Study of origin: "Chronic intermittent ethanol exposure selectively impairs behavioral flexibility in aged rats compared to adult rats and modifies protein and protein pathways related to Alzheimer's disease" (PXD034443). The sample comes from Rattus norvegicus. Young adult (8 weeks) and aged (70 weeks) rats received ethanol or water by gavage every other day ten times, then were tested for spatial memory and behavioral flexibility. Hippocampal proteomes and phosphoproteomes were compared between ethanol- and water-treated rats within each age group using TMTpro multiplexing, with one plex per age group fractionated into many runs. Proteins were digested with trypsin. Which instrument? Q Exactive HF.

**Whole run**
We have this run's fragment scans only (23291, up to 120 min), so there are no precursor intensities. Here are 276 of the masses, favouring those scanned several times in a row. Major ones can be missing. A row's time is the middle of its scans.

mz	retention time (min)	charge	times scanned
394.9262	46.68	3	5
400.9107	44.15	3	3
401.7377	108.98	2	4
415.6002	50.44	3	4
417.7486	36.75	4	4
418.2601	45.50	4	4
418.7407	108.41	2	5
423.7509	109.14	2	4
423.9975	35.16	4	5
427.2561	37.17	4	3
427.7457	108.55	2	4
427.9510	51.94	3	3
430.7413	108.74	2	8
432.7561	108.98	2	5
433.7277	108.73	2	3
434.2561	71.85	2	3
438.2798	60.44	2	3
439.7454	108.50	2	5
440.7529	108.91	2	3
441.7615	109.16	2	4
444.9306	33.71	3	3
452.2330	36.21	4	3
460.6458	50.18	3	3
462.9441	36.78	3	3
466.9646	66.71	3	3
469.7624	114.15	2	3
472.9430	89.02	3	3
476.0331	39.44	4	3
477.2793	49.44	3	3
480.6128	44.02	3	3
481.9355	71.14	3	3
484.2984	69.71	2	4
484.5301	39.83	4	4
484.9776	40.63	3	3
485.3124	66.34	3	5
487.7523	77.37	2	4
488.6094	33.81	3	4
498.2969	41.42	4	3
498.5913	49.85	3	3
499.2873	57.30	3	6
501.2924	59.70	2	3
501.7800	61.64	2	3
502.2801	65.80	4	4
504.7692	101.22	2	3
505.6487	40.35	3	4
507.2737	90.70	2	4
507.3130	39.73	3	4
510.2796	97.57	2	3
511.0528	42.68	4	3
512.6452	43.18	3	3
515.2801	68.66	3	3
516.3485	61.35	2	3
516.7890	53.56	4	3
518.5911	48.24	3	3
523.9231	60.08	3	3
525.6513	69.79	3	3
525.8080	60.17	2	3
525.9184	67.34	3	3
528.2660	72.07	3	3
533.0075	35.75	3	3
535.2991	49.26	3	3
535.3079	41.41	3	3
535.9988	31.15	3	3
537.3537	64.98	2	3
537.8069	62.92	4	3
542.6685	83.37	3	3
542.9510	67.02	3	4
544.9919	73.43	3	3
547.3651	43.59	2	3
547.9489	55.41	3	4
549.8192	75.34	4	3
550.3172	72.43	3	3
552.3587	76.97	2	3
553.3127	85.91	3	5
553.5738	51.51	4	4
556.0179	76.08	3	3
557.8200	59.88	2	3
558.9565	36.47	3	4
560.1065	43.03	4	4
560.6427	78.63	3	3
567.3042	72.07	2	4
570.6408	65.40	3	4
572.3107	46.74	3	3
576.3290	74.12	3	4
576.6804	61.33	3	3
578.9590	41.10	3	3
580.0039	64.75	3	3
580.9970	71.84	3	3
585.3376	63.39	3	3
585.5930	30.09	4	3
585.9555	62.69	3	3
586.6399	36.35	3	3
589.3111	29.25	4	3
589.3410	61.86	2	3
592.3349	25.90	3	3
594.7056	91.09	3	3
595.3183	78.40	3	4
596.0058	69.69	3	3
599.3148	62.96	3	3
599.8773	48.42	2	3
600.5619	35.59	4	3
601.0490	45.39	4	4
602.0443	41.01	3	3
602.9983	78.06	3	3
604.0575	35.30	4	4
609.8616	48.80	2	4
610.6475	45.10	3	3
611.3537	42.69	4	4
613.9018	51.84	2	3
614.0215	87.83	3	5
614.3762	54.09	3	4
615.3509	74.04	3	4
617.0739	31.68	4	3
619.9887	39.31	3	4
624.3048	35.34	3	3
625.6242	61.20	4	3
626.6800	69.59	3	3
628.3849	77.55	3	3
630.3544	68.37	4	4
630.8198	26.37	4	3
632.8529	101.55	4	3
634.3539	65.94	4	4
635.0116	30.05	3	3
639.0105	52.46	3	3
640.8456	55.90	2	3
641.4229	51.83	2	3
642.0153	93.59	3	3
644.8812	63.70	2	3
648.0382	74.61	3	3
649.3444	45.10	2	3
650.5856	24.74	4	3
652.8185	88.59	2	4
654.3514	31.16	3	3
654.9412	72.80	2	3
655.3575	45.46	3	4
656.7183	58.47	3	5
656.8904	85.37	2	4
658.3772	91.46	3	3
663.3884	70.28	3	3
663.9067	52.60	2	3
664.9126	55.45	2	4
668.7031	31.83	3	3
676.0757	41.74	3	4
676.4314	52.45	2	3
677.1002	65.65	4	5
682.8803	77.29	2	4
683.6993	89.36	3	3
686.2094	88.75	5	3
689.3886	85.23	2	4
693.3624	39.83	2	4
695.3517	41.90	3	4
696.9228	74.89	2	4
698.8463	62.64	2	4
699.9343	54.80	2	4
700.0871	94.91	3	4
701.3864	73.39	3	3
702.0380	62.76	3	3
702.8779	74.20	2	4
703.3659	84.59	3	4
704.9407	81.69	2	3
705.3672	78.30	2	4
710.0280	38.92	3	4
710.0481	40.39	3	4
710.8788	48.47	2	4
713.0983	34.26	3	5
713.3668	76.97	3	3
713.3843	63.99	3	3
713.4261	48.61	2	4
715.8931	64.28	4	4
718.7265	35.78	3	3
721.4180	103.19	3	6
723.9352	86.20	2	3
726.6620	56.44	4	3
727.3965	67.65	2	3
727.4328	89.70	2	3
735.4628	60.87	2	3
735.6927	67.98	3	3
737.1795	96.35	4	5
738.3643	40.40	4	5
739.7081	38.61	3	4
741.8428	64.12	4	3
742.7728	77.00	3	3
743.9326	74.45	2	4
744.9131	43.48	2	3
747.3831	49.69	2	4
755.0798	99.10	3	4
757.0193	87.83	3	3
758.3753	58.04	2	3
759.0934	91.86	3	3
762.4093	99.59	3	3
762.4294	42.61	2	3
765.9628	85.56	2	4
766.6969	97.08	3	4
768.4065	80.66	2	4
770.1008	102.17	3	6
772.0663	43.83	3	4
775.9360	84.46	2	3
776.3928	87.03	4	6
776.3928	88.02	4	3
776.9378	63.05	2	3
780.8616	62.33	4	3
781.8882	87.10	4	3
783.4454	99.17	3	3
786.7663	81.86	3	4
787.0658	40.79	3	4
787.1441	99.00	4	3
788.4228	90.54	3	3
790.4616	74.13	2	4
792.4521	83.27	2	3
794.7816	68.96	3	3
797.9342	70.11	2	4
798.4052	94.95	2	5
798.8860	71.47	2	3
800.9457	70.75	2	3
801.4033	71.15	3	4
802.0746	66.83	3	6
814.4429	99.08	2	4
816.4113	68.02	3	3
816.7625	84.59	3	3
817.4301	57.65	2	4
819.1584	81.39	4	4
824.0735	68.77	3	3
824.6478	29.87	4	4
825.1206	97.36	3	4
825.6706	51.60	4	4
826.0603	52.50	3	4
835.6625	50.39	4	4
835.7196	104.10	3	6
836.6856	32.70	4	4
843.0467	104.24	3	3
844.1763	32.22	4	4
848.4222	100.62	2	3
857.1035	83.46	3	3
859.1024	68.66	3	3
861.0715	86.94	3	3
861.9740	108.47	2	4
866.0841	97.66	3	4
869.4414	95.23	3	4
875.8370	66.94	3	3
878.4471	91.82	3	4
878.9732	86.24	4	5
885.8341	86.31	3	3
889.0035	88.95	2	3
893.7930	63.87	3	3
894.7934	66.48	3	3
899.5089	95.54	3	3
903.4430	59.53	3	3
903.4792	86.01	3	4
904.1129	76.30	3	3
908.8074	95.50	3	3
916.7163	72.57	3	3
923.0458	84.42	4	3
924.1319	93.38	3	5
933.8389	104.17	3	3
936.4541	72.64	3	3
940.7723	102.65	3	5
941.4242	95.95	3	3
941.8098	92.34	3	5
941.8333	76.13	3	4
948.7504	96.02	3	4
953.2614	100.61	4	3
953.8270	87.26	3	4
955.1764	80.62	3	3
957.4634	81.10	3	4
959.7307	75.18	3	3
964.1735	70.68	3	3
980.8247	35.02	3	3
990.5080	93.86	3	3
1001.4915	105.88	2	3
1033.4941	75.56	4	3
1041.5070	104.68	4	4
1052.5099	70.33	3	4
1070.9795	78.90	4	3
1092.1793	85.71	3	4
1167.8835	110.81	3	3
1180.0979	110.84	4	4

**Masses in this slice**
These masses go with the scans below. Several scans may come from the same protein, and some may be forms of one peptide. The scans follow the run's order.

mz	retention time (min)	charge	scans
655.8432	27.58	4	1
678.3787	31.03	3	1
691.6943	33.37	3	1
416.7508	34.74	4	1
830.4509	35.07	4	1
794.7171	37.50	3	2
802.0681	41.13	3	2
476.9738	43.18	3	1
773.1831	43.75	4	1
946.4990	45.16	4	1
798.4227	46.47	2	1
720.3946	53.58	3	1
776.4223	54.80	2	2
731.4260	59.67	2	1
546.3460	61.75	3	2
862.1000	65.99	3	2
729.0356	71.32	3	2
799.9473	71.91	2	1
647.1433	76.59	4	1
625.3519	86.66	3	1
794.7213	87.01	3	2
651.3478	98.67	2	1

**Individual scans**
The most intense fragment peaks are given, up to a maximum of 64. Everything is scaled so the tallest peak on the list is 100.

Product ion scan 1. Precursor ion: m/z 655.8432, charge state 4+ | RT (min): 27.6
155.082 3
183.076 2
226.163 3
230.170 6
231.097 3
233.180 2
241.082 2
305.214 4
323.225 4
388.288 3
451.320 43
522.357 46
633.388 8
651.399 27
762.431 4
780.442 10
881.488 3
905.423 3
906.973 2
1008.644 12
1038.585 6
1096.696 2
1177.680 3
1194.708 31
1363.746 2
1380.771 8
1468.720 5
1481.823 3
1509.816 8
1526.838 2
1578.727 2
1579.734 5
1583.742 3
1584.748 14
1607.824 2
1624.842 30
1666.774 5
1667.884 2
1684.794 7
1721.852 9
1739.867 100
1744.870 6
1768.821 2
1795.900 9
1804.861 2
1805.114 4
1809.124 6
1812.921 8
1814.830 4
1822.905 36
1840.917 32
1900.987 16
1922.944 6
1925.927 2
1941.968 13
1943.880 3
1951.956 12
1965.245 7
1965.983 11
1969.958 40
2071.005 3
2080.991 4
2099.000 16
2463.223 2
Peptide candidates: {"[TMTpro]-RK[TMTpro]DADGEEDDTEEAK[TMTpro]": 0.99}
Assigned peaks: 1739.867: b10; 522.357: y2; 451.320: y1; 1969.958: b12; 1822.905: b11-H2O; 1840.917: b11; 1194.708: b5; 1624.842: b9; 651.399: y3; 2099.000: b13; 1941.968: a12; 1951.956: b12-H2O; 1008.644: b3; 780.442: y4; 1721.852: b10-H2O; 1812.921: a11; 633.388: y3-H2O; 1509.816: b8; 1380.771: b7; 762.431: y4-H2O; 305.214: tag ion; 2080.991: b13-H2O; 1481.823: a8; 2071.005: a13; 231.097: int TE; 881.488: y5; 226.163: y1++; 1177.680: b5-NH3; 1363.746: b7-NH3; 1607.824: b9-NH3

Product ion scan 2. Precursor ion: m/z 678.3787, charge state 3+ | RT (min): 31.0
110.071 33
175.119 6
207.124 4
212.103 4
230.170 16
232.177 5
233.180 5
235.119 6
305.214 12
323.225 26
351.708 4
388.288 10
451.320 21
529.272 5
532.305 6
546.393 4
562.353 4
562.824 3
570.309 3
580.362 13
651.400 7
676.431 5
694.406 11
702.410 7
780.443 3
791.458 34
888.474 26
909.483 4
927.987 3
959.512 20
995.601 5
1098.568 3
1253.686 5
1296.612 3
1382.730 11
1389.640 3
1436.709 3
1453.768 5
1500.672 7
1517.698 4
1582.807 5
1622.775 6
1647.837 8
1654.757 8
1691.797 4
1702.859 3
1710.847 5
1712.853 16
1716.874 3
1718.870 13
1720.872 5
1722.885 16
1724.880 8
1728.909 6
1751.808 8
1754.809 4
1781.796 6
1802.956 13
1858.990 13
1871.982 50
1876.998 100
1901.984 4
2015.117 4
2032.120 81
Peptide candidates: {"[TMTpro]-K[TMTpro]EEEEEAEK[TMTpro]": 0.90}
Assigned peaks: 451.320: y1; 580.362: y2; 305.214: tag ion; 1382.730: b6; 651.400: y3; 1582.807: b8; 1453.768: b7; 1253.686: b5; 995.601: b3; 909.483: y5; 562.353: y2-H2O; 780.443: y4; 562.824: b4++; 1296.612: y8

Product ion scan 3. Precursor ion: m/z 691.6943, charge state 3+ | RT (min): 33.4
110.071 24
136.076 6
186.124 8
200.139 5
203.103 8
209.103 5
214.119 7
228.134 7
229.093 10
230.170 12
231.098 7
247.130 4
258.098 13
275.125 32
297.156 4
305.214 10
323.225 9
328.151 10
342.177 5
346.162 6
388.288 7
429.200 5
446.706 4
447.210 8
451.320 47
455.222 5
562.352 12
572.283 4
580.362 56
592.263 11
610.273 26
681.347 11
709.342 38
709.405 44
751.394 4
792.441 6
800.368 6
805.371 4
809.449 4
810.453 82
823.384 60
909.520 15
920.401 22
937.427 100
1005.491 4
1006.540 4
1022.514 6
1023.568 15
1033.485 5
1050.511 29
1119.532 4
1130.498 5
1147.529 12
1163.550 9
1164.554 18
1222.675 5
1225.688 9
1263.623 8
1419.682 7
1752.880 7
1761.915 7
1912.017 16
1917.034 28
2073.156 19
Peptide candidates: {"HHATYVNNLNVTEEK[TMTpro]": 0.99}
Assigned peaks: 937.427: b8; 810.453: y4; 823.384: b7; 580.362: y2; 451.320: y1; 709.405: y3; 709.342: b6; 275.125: b2; 1050.511: b9; 610.273: b5; 110.071: Imm-H; 920.401: b8-NH3; 1164.554: b10; 909.520: y5; 1023.568: y6; 1147.529: b10-NH3; 562.352: y2-H2O; 592.263: b5-H2O; 681.347: a6; 328.151: b3-H2O; 229.093: int NN; 305.214: tag ion; 186.124: int VN-CO; 447.210: b4; 203.103: int TE-CO; 1263.623: b11; 231.098: int TE; 228.134: int NL; 214.119: int VN; 1022.514: a9; 136.076: Imm-Y; 346.162: b3; 792.441: y4-H2O; 209.103: int HA; 342.177: int NNL; 429.200: b4-H2O; 1033.485: b9-NH3; 200.139: int NL-CO; 247.130: a2; 1006.540: y6-NH3; 805.371: b7-H2O

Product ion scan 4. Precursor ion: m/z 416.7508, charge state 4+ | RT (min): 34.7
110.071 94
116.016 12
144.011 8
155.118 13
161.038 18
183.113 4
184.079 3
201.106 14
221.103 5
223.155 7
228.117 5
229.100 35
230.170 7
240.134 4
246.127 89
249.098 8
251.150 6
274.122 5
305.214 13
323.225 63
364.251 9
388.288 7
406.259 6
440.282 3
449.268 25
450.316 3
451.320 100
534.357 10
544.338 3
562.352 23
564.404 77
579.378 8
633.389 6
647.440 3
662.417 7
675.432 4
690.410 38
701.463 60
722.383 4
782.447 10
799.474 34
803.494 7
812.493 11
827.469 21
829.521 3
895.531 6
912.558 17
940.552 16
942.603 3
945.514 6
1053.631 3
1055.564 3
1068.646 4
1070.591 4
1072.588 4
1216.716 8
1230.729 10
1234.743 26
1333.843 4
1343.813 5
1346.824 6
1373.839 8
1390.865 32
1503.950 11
Peptide candidates: {"[TMTpro]-C[Carbamidomethyl]LGSIQHLK[TMTpro]": 0.45, "[TMTpro]-C[Carbamidomethyl]IGSIQHLK[TMTpro]": 0.45}
I/L variants: identical fragment masses.
Assigned peaks, taking the likeliest candidate: 451.320: y1; 110.071: Imm-H; 564.404: y2; 701.463: y3; 305.214: tag ion; 812.493: y4-NH3; 945.514: b6-H2O; 1068.646: y7-H2O; 722.383: b4; 829.521: y4; 942.603: y5

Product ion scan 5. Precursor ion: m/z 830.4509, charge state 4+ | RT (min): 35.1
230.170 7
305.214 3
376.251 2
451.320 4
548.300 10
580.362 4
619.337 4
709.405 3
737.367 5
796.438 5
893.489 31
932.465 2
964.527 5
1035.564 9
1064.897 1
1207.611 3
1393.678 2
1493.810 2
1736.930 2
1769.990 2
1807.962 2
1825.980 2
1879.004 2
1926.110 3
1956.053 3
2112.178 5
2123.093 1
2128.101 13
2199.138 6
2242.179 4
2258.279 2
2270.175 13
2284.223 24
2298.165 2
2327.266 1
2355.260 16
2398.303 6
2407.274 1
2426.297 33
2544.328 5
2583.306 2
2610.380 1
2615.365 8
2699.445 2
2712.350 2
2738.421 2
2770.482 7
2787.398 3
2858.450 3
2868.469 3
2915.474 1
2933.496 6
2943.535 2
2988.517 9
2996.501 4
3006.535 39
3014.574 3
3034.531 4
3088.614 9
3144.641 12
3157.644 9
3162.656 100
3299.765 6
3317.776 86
Peptide candidates: {"[TMTpro]-AGDAPSEEK[TMTpro]K[TMTpro]GEGDAAPSEEK[TMTpro]": 0.99}
Assigned peaks: 2426.297: b16; 893.489: y5; 2284.223: b14; 2355.260: b15; 548.300: b3; 1035.564: y7; 2398.303: a16; 796.438: y4; 2112.178: b12; 964.527: y6; 451.320: y1; 619.337: b4; 580.362: y2; 1926.110: b10; 305.214: tag ion; 2868.469: b20; 709.405: y3; 1207.611: y9; 376.251: b1; 1493.810: b9; 2943.535: y20; 1825.980: y12; 1807.962: y12-H2O; 2258.279: y13; 932.465: b7; 1393.678: y11; 2610.380: b18; 2327.266: a15

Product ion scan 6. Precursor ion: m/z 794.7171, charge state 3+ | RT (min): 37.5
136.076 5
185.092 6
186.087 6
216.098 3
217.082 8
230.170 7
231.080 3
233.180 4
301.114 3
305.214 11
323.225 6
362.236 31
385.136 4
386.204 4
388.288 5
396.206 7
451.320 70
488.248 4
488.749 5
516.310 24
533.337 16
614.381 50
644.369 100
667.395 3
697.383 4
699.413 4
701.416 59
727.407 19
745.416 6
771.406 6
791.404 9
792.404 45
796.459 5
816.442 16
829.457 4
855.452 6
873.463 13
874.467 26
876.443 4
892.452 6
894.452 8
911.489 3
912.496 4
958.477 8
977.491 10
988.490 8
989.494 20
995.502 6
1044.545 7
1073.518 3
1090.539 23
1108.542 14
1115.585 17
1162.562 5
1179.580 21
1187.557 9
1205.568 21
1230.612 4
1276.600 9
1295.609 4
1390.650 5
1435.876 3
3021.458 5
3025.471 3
Peptide candidates: {"[TMTpro]-GPGQM[Oxidation]TTNADTDGDSYK[TMTpro]": 0.99}
Assigned peaks: 644.369: b4; 451.320: y1; 701.416: y3; 614.381: y2; 362.236: b1; 516.310: b3; 727.407: b5-CH4SO; 816.442: y4; 873.463: y5; 305.214: tag ion; 791.404: b5; 217.082: int DT; 988.490: y6; 186.087: int GQ; 855.452: y5-H2O; 892.452: b6; 136.076: Imm-Y; 301.114: int NAD; 216.098: int TN

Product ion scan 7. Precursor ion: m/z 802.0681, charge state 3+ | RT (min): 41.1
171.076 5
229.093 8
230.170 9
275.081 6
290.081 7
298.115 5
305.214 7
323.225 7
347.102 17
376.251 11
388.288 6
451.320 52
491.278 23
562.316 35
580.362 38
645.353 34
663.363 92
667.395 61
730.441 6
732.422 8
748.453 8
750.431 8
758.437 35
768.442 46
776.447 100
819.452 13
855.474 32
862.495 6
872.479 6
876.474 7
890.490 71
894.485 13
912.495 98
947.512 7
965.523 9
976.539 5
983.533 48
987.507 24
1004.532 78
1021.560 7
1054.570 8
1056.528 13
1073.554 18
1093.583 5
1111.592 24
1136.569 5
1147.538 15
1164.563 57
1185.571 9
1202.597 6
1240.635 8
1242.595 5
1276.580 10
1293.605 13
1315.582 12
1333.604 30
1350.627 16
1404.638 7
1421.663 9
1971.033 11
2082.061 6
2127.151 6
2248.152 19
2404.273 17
Peptide candidates: {"[TMTpro]-ADATLNNC[Carbamidomethyl]EGAAGSTSEK[TMTpro]": 0.99}
Assigned peaks: 776.447: b5; 912.495: y6; 663.363: b4; 1004.532: b7; 890.490: b6; 667.395: y3; 1164.563: b8; 451.320: y1; 983.533: y7; 768.442: y4; 580.362: y2; 562.316: b3; 758.437: b5-H2O; 645.353: b4-H2O; 855.474: y5; 1333.604: b10-NH3; 987.507: b7-NH3; 1111.592: y9; 491.278: b2; 347.102: int C[Carbamidomethyl]EG; 1350.627: b10; 1147.538: b8-NH3; 894.485: y6-H2O; 1293.605: b9; 376.251: b1; 1276.580: b9-NH3; 1421.663: b11; 965.523: y7-H2O; 748.453: a5; 1240.635: y10; 229.093: int NN; 1054.570: y8; 750.431: y4-H2O; 305.214: tag ion; 290.081: int C[Carbamidomethyl]E; 1404.638: b11-NH3; 1202.597: precursor++; 862.495: a6; 275.081: int NC[Carbamidomethyl]; 872.479: b6-H2O; 1136.569: a8; 1093.583: y9-H2O; 976.539: a7

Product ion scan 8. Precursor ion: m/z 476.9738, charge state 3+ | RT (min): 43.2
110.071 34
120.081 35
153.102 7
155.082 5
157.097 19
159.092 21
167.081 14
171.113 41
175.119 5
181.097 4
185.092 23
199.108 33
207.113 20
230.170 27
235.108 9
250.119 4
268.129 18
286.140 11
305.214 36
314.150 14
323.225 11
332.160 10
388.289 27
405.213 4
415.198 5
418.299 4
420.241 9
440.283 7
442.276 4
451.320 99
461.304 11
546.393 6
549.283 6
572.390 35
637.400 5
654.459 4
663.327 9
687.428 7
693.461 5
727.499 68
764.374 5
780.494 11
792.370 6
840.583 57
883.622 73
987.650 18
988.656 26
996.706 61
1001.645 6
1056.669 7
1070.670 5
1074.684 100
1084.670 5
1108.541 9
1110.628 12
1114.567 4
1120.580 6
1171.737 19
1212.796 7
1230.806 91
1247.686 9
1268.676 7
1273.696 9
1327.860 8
Peptide candidates: {"TPSFLK[TMTpro]K[TMTpro]": 0.99}
Assigned peaks: 451.320: y1; 1230.806: y5; 883.622: y2; 996.706: y3; 171.113: a2; 305.214: tag ion; 120.081: Imm-F; 572.390: y4++; 199.108: b2; 185.092: int PS; 207.113: int SF-CO; 157.097: int PS-CO; 268.129: b3-H2O; 314.150: int PSF-H2O; 167.081: int PS-H2O; 780.494: int SFLK[TMTpro]; 286.140: b3; 332.160: int PSF; 235.108: int SF; 1327.860: y6; 1212.796: y5-H2O; 546.393: int LK[TMTpro]; 415.198: b4-H2O; 693.461: int FLK[TMTpro]; 181.097: b2-H2O

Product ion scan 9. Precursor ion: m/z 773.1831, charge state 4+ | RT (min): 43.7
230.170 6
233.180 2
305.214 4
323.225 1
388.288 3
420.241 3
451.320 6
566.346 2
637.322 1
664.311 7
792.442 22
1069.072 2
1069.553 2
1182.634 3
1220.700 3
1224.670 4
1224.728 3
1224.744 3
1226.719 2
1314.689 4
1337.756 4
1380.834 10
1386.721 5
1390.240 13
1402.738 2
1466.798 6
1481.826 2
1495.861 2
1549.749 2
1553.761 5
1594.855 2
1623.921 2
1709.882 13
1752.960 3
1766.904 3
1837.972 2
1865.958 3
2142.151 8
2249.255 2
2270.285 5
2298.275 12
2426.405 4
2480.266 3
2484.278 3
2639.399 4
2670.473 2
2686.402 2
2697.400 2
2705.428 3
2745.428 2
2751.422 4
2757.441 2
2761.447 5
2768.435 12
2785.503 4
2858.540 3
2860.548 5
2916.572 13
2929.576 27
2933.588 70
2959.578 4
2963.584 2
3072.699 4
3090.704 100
Peptide candidates: {"[TMTpro]-DEDQK[TMTpro]IEQDGVK[TMTpro]PEDK[TMTpro]": 0.99}
Assigned peaks: 792.442: y4; 1709.882: b9; 2298.275: b12; 1380.834: y7; 664.311: b3; 451.320: y1; 1466.798: b7; 2270.285: a12; 2639.399: b15; 305.214: tag ion; 1337.756: b6; 1224.670: b5; 2426.405: y13; 1224.744: y5; 1766.904: b10; 1865.958: b11; 420.241: b1; 1752.960: y10; 1594.855: b8; 566.346: y2; 1495.861: y8; 2670.473: y15; 1623.921: y9; 1837.972: a11

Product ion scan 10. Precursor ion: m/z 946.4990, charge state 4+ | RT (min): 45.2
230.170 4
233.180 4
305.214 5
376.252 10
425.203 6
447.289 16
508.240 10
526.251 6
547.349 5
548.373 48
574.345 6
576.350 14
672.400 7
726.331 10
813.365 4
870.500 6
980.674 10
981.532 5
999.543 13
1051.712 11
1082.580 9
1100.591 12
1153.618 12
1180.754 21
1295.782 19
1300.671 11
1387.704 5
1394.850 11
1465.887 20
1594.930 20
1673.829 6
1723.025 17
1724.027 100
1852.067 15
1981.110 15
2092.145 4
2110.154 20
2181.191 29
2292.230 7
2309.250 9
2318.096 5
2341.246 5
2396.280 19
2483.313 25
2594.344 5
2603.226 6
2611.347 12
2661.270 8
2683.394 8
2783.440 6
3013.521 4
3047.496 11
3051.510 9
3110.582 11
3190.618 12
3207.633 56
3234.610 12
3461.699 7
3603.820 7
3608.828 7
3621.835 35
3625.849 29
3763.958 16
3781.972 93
Peptide candidates: {"AAQPPTETAESSQAEEEK[TMTpro]EAVDEAK[TMTpro]PK[TMTpro]": 0.90}
Assigned peaks: 548.373: y2; 1180.754: y5; 1465.887: y8; 1594.930: y9; 1295.782: y6; 1394.850: y7; 1051.712: y4; 980.674: y3; 2603.226: b22; 2318.096: b19; 305.214: tag ion

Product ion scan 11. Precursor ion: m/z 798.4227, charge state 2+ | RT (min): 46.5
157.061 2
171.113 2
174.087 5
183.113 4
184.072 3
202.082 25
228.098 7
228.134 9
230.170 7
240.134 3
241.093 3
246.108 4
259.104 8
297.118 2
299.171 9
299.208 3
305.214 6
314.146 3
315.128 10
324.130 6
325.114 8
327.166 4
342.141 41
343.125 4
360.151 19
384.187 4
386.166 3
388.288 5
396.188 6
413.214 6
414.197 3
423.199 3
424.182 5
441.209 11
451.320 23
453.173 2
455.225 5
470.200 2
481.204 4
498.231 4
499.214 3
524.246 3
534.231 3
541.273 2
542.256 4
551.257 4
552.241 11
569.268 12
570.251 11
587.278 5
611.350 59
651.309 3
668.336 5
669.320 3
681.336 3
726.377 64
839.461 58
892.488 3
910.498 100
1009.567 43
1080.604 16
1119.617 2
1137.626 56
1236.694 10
Peptide candidates: {"NSGTVGAVALDC[Carbamidomethyl]K[TMTpro]": 0.99}
Assigned peaks: 910.498: y5; 726.377: y3; 611.350: y2; 839.461: y4; 1137.626: y8; 1009.567: y6; 342.141: b4-H2O; 202.082: b2; 451.320: y1; 360.151: b4; 1080.604: y7; 569.268: b7-H2O; 570.251: b7-NH3; 441.209: b5-H2O; 1236.694: y9; 228.134: int VGA; 299.171: int GAVA; 259.104: b3; 228.098: int SGT-H2O; 305.214: tag ion; 174.087: a2; 587.278: b7; 668.336: b8-H2O; 498.231: b6-H2O; 343.125: b4-NH3; 246.108: int SGT; 499.214: b6-NH3; 669.320: b8-NH3; 241.093: b3-H2O; 184.072: b2-H2O; 892.488: y5-H2O; 171.113: int AV; 1119.617: y8-H2O

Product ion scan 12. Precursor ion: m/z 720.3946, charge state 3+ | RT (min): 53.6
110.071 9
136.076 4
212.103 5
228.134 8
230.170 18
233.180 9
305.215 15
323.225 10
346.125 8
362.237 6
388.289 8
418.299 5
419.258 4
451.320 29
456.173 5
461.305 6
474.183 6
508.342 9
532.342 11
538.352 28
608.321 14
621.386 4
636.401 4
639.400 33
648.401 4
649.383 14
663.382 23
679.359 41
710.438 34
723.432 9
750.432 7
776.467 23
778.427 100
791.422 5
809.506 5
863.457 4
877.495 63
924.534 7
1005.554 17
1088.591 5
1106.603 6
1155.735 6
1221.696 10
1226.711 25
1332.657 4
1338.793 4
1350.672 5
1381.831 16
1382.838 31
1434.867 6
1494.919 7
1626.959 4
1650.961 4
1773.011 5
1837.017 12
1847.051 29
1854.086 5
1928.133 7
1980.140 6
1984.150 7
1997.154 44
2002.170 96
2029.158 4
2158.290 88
Peptide candidates: {"[TMTpro]-TSDAVVQTEDVATSK[TMTpro]": 0.99}
Assigned peaks: 778.427: b5; 877.495: b6; 679.359: b4; 710.438: y4; 639.400: y3; 451.320: y1; 538.352: y2; 1005.554: b7; 305.215: tag ion; 608.321: b3; 346.125: int TED; 924.534: y6; 750.432: a5; 474.183: int QTED; 1106.603: b8; 809.506: y5; 1350.672: b10; 1088.591: b8-H2O; 1332.657: b10-H2O; 621.386: y3-H2O
Probable second peptide in the scan: [TMTpro]-GGIMLPEK[TMTpro]SQGK[TMTpro], charge 3, m/z 719.77; its peaks: 419.258: b2; 508.342: y2; 532.342: b3; 636.401: y3; 663.382: b4; 723.432: y4; 776.467: b5; 1155.735: y5; 1381.831: y7; 1434.867: b8; 1494.919: y8

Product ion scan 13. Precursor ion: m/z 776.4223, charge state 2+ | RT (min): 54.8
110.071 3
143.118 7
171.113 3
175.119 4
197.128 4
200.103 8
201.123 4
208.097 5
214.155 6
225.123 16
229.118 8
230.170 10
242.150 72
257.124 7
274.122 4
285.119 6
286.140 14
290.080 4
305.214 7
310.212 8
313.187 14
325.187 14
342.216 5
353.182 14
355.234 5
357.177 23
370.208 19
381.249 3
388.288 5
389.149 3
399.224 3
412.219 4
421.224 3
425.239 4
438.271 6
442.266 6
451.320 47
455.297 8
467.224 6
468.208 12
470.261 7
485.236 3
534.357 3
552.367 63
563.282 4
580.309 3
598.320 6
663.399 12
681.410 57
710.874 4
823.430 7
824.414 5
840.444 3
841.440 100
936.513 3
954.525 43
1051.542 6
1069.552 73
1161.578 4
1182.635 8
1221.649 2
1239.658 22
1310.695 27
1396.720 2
Peptide candidates: {"LQAGIDLC[Carbamidomethyl]ETK[TMTpro]": 0.99}
Assigned peaks: 841.440: y4; 1069.552: y6; 242.150: b2; 552.367: y2; 681.410: y3; 451.320: y1; 954.525: y5; 1310.695: y9; 357.177: int AGID; 1239.658: y8; 370.208: b4; 225.123: b2-NH3; 313.187: b3; 353.182: b4-NH3; 286.140: int GID; 663.399: y3-H2O; 200.103: int QA; 1182.635: y7; 229.118: int ID; 257.124: int QAG; 305.214: tag ion; 143.118: int GI-CO; 823.430: y4-H2O; 598.320: b6; 1051.542: y6-H2O; 214.155: a2; 824.414: y4-NH3; 342.216: a4; 290.080: int C[Carbamidomethyl]E; 710.874: y10-H2O++; 201.123: int ID-CO; 274.122: int LC[Carbamidomethyl]; 399.224: int GIDL; 389.149: int DLC[Carbamidomethyl]; 171.113: int GI; 580.309: b6-H2O; 534.357: y2-H2O; 936.513: y5-H2O; 1221.649: y8-H2O

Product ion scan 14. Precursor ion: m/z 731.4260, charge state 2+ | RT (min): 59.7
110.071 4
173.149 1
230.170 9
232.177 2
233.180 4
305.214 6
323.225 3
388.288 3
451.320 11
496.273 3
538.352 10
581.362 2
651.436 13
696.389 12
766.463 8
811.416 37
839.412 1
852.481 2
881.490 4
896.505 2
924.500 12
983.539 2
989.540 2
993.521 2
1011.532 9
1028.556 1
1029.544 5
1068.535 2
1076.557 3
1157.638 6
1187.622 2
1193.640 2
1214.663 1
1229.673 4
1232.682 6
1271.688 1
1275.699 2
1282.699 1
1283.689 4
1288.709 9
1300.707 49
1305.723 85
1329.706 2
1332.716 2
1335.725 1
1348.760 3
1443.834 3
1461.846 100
Peptide candidates: {"[TMTpro]-IDYDLSK[TMTpro]": 0.50, "[TMTpro]-IDYDSLK[TMTpro]": 0.15, "[TMTpro]-IYDDSLK[TMTpro]": 0.10}
Two adjacent residues could be the other way round.
Assigned peaks, taking the likeliest candidate: 1461.846: precursor; 811.416: b4; 651.436: y3; 696.389: b3; 924.500: b5; 451.320: y1; 538.352: y2; 1011.532: b6; 766.463: y4; 305.214: tag ion; 993.521: b6-H2O; 896.505: a5; 983.539: a6

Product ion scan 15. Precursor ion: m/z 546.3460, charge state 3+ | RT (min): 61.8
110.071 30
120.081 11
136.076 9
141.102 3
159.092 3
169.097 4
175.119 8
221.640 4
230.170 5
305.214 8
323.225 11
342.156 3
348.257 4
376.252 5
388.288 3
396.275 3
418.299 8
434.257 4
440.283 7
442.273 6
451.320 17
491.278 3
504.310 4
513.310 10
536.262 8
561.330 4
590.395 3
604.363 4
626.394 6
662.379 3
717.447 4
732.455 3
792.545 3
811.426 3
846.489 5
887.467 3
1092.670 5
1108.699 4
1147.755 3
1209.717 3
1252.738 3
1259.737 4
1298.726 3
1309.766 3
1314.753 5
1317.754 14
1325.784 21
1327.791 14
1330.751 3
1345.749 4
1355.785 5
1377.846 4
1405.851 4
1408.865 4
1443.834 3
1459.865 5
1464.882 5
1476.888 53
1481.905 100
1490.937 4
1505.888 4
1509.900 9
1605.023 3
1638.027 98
Peptide candidates: {"[TMTpro]-GELLEAIK[TMTpro]R": 0.90}
Assigned peaks: 175.119: y1; 305.214: tag ion; 846.489: b5; 717.447: b4; 604.363: b3; 491.278: b2; 590.395: y2-NH3; 396.275: y4++

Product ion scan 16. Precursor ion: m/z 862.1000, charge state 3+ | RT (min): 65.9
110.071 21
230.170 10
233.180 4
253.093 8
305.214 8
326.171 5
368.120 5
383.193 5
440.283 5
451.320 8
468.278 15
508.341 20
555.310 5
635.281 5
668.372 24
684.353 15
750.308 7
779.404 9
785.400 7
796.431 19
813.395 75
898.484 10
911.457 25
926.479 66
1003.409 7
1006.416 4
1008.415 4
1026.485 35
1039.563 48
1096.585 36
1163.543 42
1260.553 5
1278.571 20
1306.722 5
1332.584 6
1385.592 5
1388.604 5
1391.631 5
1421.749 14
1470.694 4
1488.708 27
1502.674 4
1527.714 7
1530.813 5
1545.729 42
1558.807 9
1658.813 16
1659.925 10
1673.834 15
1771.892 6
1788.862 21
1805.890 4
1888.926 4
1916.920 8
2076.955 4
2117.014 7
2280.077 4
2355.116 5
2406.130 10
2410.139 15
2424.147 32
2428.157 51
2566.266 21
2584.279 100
Peptide candidates: {"[TMTpro]-YSEEILGPLDHDDQC[Carbamidomethyl]GK[TMTpro]": 0.99}
Assigned peaks: 2584.279: precursor; 813.395: b4; 926.479: b5; 1039.563: b6; 1545.729: y11; 1163.543: y7; 1096.585: b7; 1026.485: y6; 1488.708: y10; 911.457: y5; 668.372: y3; 1788.862: b13; 110.071: Imm-H; 1278.571: y8; 508.341: y2; 796.431: y4; 1658.813: y12; 468.278: b1; 1673.834: b12; 684.353: b3; 1421.749: b10; 898.484: a5; 779.404: y4-NH3; 1558.807: b11; 1916.920: b14; 451.320: y1; 305.214: tag ion; 253.093: int DH; 785.400: a4; 1527.714: y11-H2O; 2117.014: y16; 1771.892: y13; 368.120: int DHD; 383.193: int GPLD; 1260.553: y8-H2O; 440.283: a1; 555.310: b2; 1306.722: b9; 326.171: int PLD; 1530.813: a11; 1470.694: y10-H2O; 2076.955: b15; 1888.926: a14

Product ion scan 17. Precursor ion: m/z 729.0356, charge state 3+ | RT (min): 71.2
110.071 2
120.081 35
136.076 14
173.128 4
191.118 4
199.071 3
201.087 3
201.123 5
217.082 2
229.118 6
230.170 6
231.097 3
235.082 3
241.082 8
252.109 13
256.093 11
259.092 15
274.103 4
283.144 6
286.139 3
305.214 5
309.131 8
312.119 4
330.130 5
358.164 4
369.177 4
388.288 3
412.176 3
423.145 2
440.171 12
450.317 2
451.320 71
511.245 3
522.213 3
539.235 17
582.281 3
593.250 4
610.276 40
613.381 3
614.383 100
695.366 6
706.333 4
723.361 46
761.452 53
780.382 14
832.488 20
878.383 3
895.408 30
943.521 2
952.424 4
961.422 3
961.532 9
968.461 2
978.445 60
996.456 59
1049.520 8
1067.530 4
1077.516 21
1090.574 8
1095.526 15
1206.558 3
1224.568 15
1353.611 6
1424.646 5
Peptide candidates: {"NHGMVALGDTVEEAFYK[TMTpro]": 0.99}
Assigned peaks: 614.383: y2; 451.320: y1; 978.445: b10-H2O; 996.456: b10; 761.452: y3; 723.361: b7; 610.276: b6; 120.081: Imm-F; 895.408: b9; 1077.516: b11-H2O; 832.488: y4; 539.235: b5; 1095.526: b11; 259.092: int EE; 1224.568: b12; 780.382: b8; 136.076: Imm-Y; 252.109: b2; 440.171: b4; 256.093: int GDT-H2O; 961.532: y5; 309.131: b3; 1090.574: y6; 241.082: int EE-H2O; 695.366: a7; 229.118: int VE; 1353.611: b13; 330.130: int EEA; 1424.646: b14; 201.123: int TV; 305.214: tag ion; 593.250: b6-NH3; 274.103: int GDT; 312.119: int EEA-H2O; 173.128: int TV-CO; 358.164: int VEE; 706.333: b7-NH3; 1067.530: a11; 235.082: b2-NH3; 522.213: b5-NH3; 1206.558: b12-H2O; 231.097: int EE-CO; 199.071: int DT-H2O; 878.383: b9-NH3; 511.245: a5; 201.087: int EA; 412.176: a4; 286.139: int LGD; 582.281: a6; 943.521: y5-H2O; 968.461: a10; 110.071: Imm-H; 217.082: int DT; 423.145: b4-NH3

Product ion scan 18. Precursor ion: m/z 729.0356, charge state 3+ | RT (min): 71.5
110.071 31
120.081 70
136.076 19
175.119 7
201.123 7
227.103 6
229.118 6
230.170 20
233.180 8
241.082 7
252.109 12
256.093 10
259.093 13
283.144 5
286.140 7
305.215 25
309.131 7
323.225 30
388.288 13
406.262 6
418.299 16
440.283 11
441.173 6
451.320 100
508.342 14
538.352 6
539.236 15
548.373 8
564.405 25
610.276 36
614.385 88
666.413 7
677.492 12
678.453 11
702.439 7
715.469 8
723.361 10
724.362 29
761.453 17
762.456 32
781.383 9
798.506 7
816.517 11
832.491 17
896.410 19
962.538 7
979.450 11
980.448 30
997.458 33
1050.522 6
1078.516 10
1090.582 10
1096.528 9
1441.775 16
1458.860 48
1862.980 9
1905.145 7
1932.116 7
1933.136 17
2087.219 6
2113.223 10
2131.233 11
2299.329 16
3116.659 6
The same precursor as scan 17 and at about the same time. Recurring here: scan 17's b5, b6, b7, y1, y2, y3, y4 and y6.
Peptide candidates: {"NHGMVALGDTVEEAFYK[TMTpro]": 0.99}
Assigned peaks: 451.320: y1; 614.385: y2; 120.081: Imm-F; 610.276: b6; 110.071: Imm-H; 305.215: tag ion; 136.076: Imm-Y; 832.491: y4; 761.453: y3; 539.236: b5; 259.093: int EE; 252.109: b2; 723.361: b7; 1090.582: y6; 309.131: b3; 286.140: int LGD; 201.123: int TV; 241.082: int EE-H2O; 229.118: int VE

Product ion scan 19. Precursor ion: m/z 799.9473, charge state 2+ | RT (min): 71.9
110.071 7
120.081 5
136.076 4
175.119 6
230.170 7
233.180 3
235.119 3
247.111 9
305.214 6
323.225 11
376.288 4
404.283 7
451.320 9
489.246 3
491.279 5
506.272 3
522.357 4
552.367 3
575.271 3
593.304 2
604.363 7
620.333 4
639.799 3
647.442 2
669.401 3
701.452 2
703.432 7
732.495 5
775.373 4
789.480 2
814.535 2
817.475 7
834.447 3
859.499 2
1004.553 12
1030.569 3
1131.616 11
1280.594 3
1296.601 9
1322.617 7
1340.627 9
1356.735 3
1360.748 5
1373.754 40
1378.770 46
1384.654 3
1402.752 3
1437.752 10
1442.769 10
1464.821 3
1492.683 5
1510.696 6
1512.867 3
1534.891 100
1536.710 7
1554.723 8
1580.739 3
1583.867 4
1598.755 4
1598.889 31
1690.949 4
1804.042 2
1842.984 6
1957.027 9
Peptide candidates: {"[TMTpro]-VTM[Oxidation]ILQSPSFR": 0.90}
Assigned peaks: 1598.889: precursor; 1131.616: y10-CH4SO; 404.283: b1; 175.119: y1; 305.214: tag ion; 120.081: Imm-F; 376.288: a1; 834.447: y7; 489.246: y4-NH3; 1030.569: y9-CH4SO; 506.272: y4; 814.535: b5-CH4SO; 593.304: y5; 701.452: b4-CH4SO

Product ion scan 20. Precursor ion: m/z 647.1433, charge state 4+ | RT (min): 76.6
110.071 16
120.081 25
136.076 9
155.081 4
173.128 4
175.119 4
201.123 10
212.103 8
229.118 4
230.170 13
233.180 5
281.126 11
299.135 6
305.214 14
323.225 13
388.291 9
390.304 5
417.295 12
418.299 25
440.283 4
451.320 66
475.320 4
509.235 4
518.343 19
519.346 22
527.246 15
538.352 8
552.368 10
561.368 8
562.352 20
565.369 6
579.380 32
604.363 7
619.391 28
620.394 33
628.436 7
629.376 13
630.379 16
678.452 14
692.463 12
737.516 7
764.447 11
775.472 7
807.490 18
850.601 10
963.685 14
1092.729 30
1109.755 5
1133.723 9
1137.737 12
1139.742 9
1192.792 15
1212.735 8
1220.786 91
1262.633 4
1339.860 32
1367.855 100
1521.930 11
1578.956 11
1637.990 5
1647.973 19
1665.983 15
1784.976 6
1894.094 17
Peptide candidates: {"[TMTpro]-K[TMTpro]ILEQFPGGSIDLQK[TMTpro]": 0.99}
Assigned peaks: 1367.855: b6; 1220.786: b5; 451.320: y1; 579.380: y2; 1339.860: a6; 1092.729: b4; 120.081: Imm-F; 562.352: y2-NH3; 1647.973: b10-H2O; 807.490: y4; 1894.094: b12; 527.246: int PGGSID; 1192.792: a5; 1665.983: b10; 305.214: tag ion; 963.685: b3; 417.295: b2-NH3++; 692.463: y3; 1578.956: b9; 1521.930: b8; 201.123: int SI; 850.601: b2; 212.103: int PGG; 538.352: b4-NH3++; 561.368: y2-H2O; 737.516: b1; 299.135: int PGGS; 1637.990: a10; 155.081: int PG; 229.118: int ID; 173.128: int SI-CO

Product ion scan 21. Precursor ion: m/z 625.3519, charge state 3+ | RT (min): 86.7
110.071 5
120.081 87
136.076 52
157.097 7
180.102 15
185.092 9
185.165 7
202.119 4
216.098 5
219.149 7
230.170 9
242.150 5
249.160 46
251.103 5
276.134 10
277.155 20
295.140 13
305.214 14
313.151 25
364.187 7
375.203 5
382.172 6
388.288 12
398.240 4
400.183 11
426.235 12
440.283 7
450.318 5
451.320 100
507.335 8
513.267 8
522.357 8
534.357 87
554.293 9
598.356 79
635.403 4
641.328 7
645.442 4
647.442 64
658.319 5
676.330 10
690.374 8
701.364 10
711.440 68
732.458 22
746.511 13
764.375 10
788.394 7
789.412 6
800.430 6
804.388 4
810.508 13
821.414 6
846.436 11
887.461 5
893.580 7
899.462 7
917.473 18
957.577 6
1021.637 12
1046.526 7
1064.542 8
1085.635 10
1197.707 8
Peptide candidates: {"LYSPSQIGAFVLM[Oxidation]K[TMTpro]": 0.99}
Assigned peaks: 451.320: y1; 120.081: Imm-F; 534.357: y2-CH4SO; 598.356: y2; 711.440: y3; 647.442: y3-CH4SO; 136.076: Imm-Y; 249.160: a2; 313.151: int PSQ; 277.155: b2; 917.473: b9; 305.214: tag ion; 746.511: y4-CH4SO; 295.140: int PSQ-H2O; 810.508: y4; 1021.637: y7-CH4SO; 426.235: int PSQI; 400.183: int SPSQ; 846.436: b8; 676.330: b6; 276.134: int GAF; 1085.635: y7; 185.092: int SP; 554.293: int PSQIGA; 1064.542: b10; 364.187: b3; 893.580: y5-CH4SO; 1046.526: b10-H2O; 157.097: int SP-CO; 899.462: b9-H2O; 789.412: b7; 957.577: y5; 375.203: int GAFV; 658.319: b6-H2O; 242.150: int QI; 251.103: int YS; 216.098: int SQ

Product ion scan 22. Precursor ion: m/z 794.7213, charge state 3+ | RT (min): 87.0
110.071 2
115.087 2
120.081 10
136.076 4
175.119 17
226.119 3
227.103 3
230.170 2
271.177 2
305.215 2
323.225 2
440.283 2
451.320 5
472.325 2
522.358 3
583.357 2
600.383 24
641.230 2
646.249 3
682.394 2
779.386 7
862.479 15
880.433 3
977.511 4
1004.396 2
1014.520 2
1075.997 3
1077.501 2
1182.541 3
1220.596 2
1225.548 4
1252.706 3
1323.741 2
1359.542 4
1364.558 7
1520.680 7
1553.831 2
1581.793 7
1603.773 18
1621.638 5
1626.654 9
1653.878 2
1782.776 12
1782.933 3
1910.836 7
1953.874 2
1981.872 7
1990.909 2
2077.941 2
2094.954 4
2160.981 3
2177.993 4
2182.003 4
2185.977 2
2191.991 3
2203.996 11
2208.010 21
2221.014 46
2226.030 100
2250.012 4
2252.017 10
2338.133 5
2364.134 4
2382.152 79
Peptide candidates: unidentified

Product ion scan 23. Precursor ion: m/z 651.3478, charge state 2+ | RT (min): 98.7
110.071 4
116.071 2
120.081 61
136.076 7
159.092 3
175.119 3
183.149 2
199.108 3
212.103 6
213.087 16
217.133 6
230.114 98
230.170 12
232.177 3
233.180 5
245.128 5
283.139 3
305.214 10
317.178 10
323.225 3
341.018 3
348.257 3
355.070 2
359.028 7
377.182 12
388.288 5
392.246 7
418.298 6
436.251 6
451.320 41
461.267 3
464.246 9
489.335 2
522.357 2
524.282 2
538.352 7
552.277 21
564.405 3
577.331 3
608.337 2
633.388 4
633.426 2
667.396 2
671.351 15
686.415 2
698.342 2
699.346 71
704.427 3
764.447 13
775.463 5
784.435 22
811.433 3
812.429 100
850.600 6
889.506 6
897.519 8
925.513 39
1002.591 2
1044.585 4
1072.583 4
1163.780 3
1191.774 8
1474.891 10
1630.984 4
Peptide candidates: {"[TMTpro]-SC[Carbamidomethyl]FLIFPN": 0.98}
Assigned peaks: 812.429: b4; 230.114: y2; 699.346: b3; 120.081: Imm-F; 925.513: b5; 784.435: a4; 552.277: b2; 213.087: y2-NH3; 671.351: a3; 377.182: y3; 305.214: tag ion; 897.519: a5; 392.246: b1; 217.133: int FP-CO; 212.103: y2-H2O; 245.128: int FP; 1072.583: b6; 1044.585: a6; 524.282: a2

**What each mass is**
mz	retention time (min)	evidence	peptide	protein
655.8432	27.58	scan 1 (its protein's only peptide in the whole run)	[TMTpro]-RK[TMTpro]DADGEEDDTEEAK[TMTpro]	Aqr (rests on one peptide)
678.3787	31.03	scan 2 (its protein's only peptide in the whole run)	[TMTpro]-K[TMTpro]EEEEEAEK[TMTpro]	Slc4a8 (rests on one peptide)
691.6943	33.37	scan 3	HHATYVNNLNVTEEK[TMTpro]	Sod2
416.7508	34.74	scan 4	[TMTpro]-C[Carbamidomethyl]LGSIQHLK[TMTpro] (I or L uncertain)	Abca2
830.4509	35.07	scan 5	[TMTpro]-AGDAPSEEK[TMTpro]K[TMTpro]GEGDAAPSEEK[TMTpro]	Gap43
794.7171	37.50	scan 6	[TMTpro]-GPGQM[Oxidation]TTNADTDGDSYK[TMTpro]	Add2
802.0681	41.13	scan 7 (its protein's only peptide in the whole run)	[TMTpro]-ADATLNNC[Carbamidomethyl]EGAAGSTSEK[TMTpro]	Zfand5 (rests on one peptide)
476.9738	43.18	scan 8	TPSFLK[TMTpro]K[TMTpro]	Add2 (or a close relative)
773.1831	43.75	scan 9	[TMTpro]-DEDQK[TMTpro]IEQDGVK[TMTpro]PEDK[TMTpro]	Gap43
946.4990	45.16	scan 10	AAQPPTETAESSQAEEEK[TMTpro]EAVDEAK[TMTpro]PK[TMTpro]	Gap43
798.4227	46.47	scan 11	NSGTVGAVALDC[Carbamidomethyl]K[TMTpro]	Asrgl1
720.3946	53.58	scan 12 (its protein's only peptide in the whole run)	[TMTpro]-TSDAVVQTEDVATSK[TMTpro]	Apc2 (rests on one peptide)
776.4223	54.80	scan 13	LQAGIDLC[Carbamidomethyl]ETK[TMTpro]	Asrgl1
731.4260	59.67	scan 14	[TMTpro]-IDYDLSK[TMTpro] (only a guess)	-
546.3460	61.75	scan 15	[TMTpro]-GELLEAIK[TMTpro]R	Sod2
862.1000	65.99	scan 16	[TMTpro]-YSEEILGPLDHDDQC[Carbamidomethyl]GK[TMTpro]	Plxna4
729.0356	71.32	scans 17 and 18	NHGMVALGDTVEEAFYK[TMTpro]	Add2
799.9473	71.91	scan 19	[TMTpro]-VTM[Oxidation]ILQSPSFR	Add2
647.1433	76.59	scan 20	[TMTpro]-K[TMTpro]ILEQFPGGSIDLQK[TMTpro]	Echdc1
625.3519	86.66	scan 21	LYSPSQIGAFVLM[Oxidation]K[TMTpro]	Hspa9
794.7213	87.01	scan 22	unlabelled	-
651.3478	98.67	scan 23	[TMTpro]-SC[Carbamidomethyl]FLIFPN	Abca2

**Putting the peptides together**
- Scans 3 and 15: 2 peptides of Superoxide dismutase [Mn], mitochondrial (Sod2, P07895). These scans cover residues 54-68 and 115-123 of its 222 residues.
- Scans 4 and 23: 2 peptides of ATP-binding cassette sub-family A member 2 (Abca2, Q9ESR9). These scans cover residues 1944-1951 and 2266-2274 of its 2434 residues.
- Scans 5, 9 and 10: 3 peptides of Neuromodulin (Gap43, P07936). These scans cover residues 15-30, 105-125 and 181-207 of its 226 residues.
- Scans 6, 8, 17, 18 and 19: 4 peptides of Beta-adducin (Add2, Q05764). These scans cover residues 54-64, 289-305, 664-680 and 710-716 of its 725 residues. 1 of the peptides could also come from a close relative.
- Scans 11 and 13: 2 peptides of Isoaspartyl peptidase/L-asparaginase (Asrgl1, Q8VI04). These scans cover residues 188-200 and 316-326 of its 333 residues.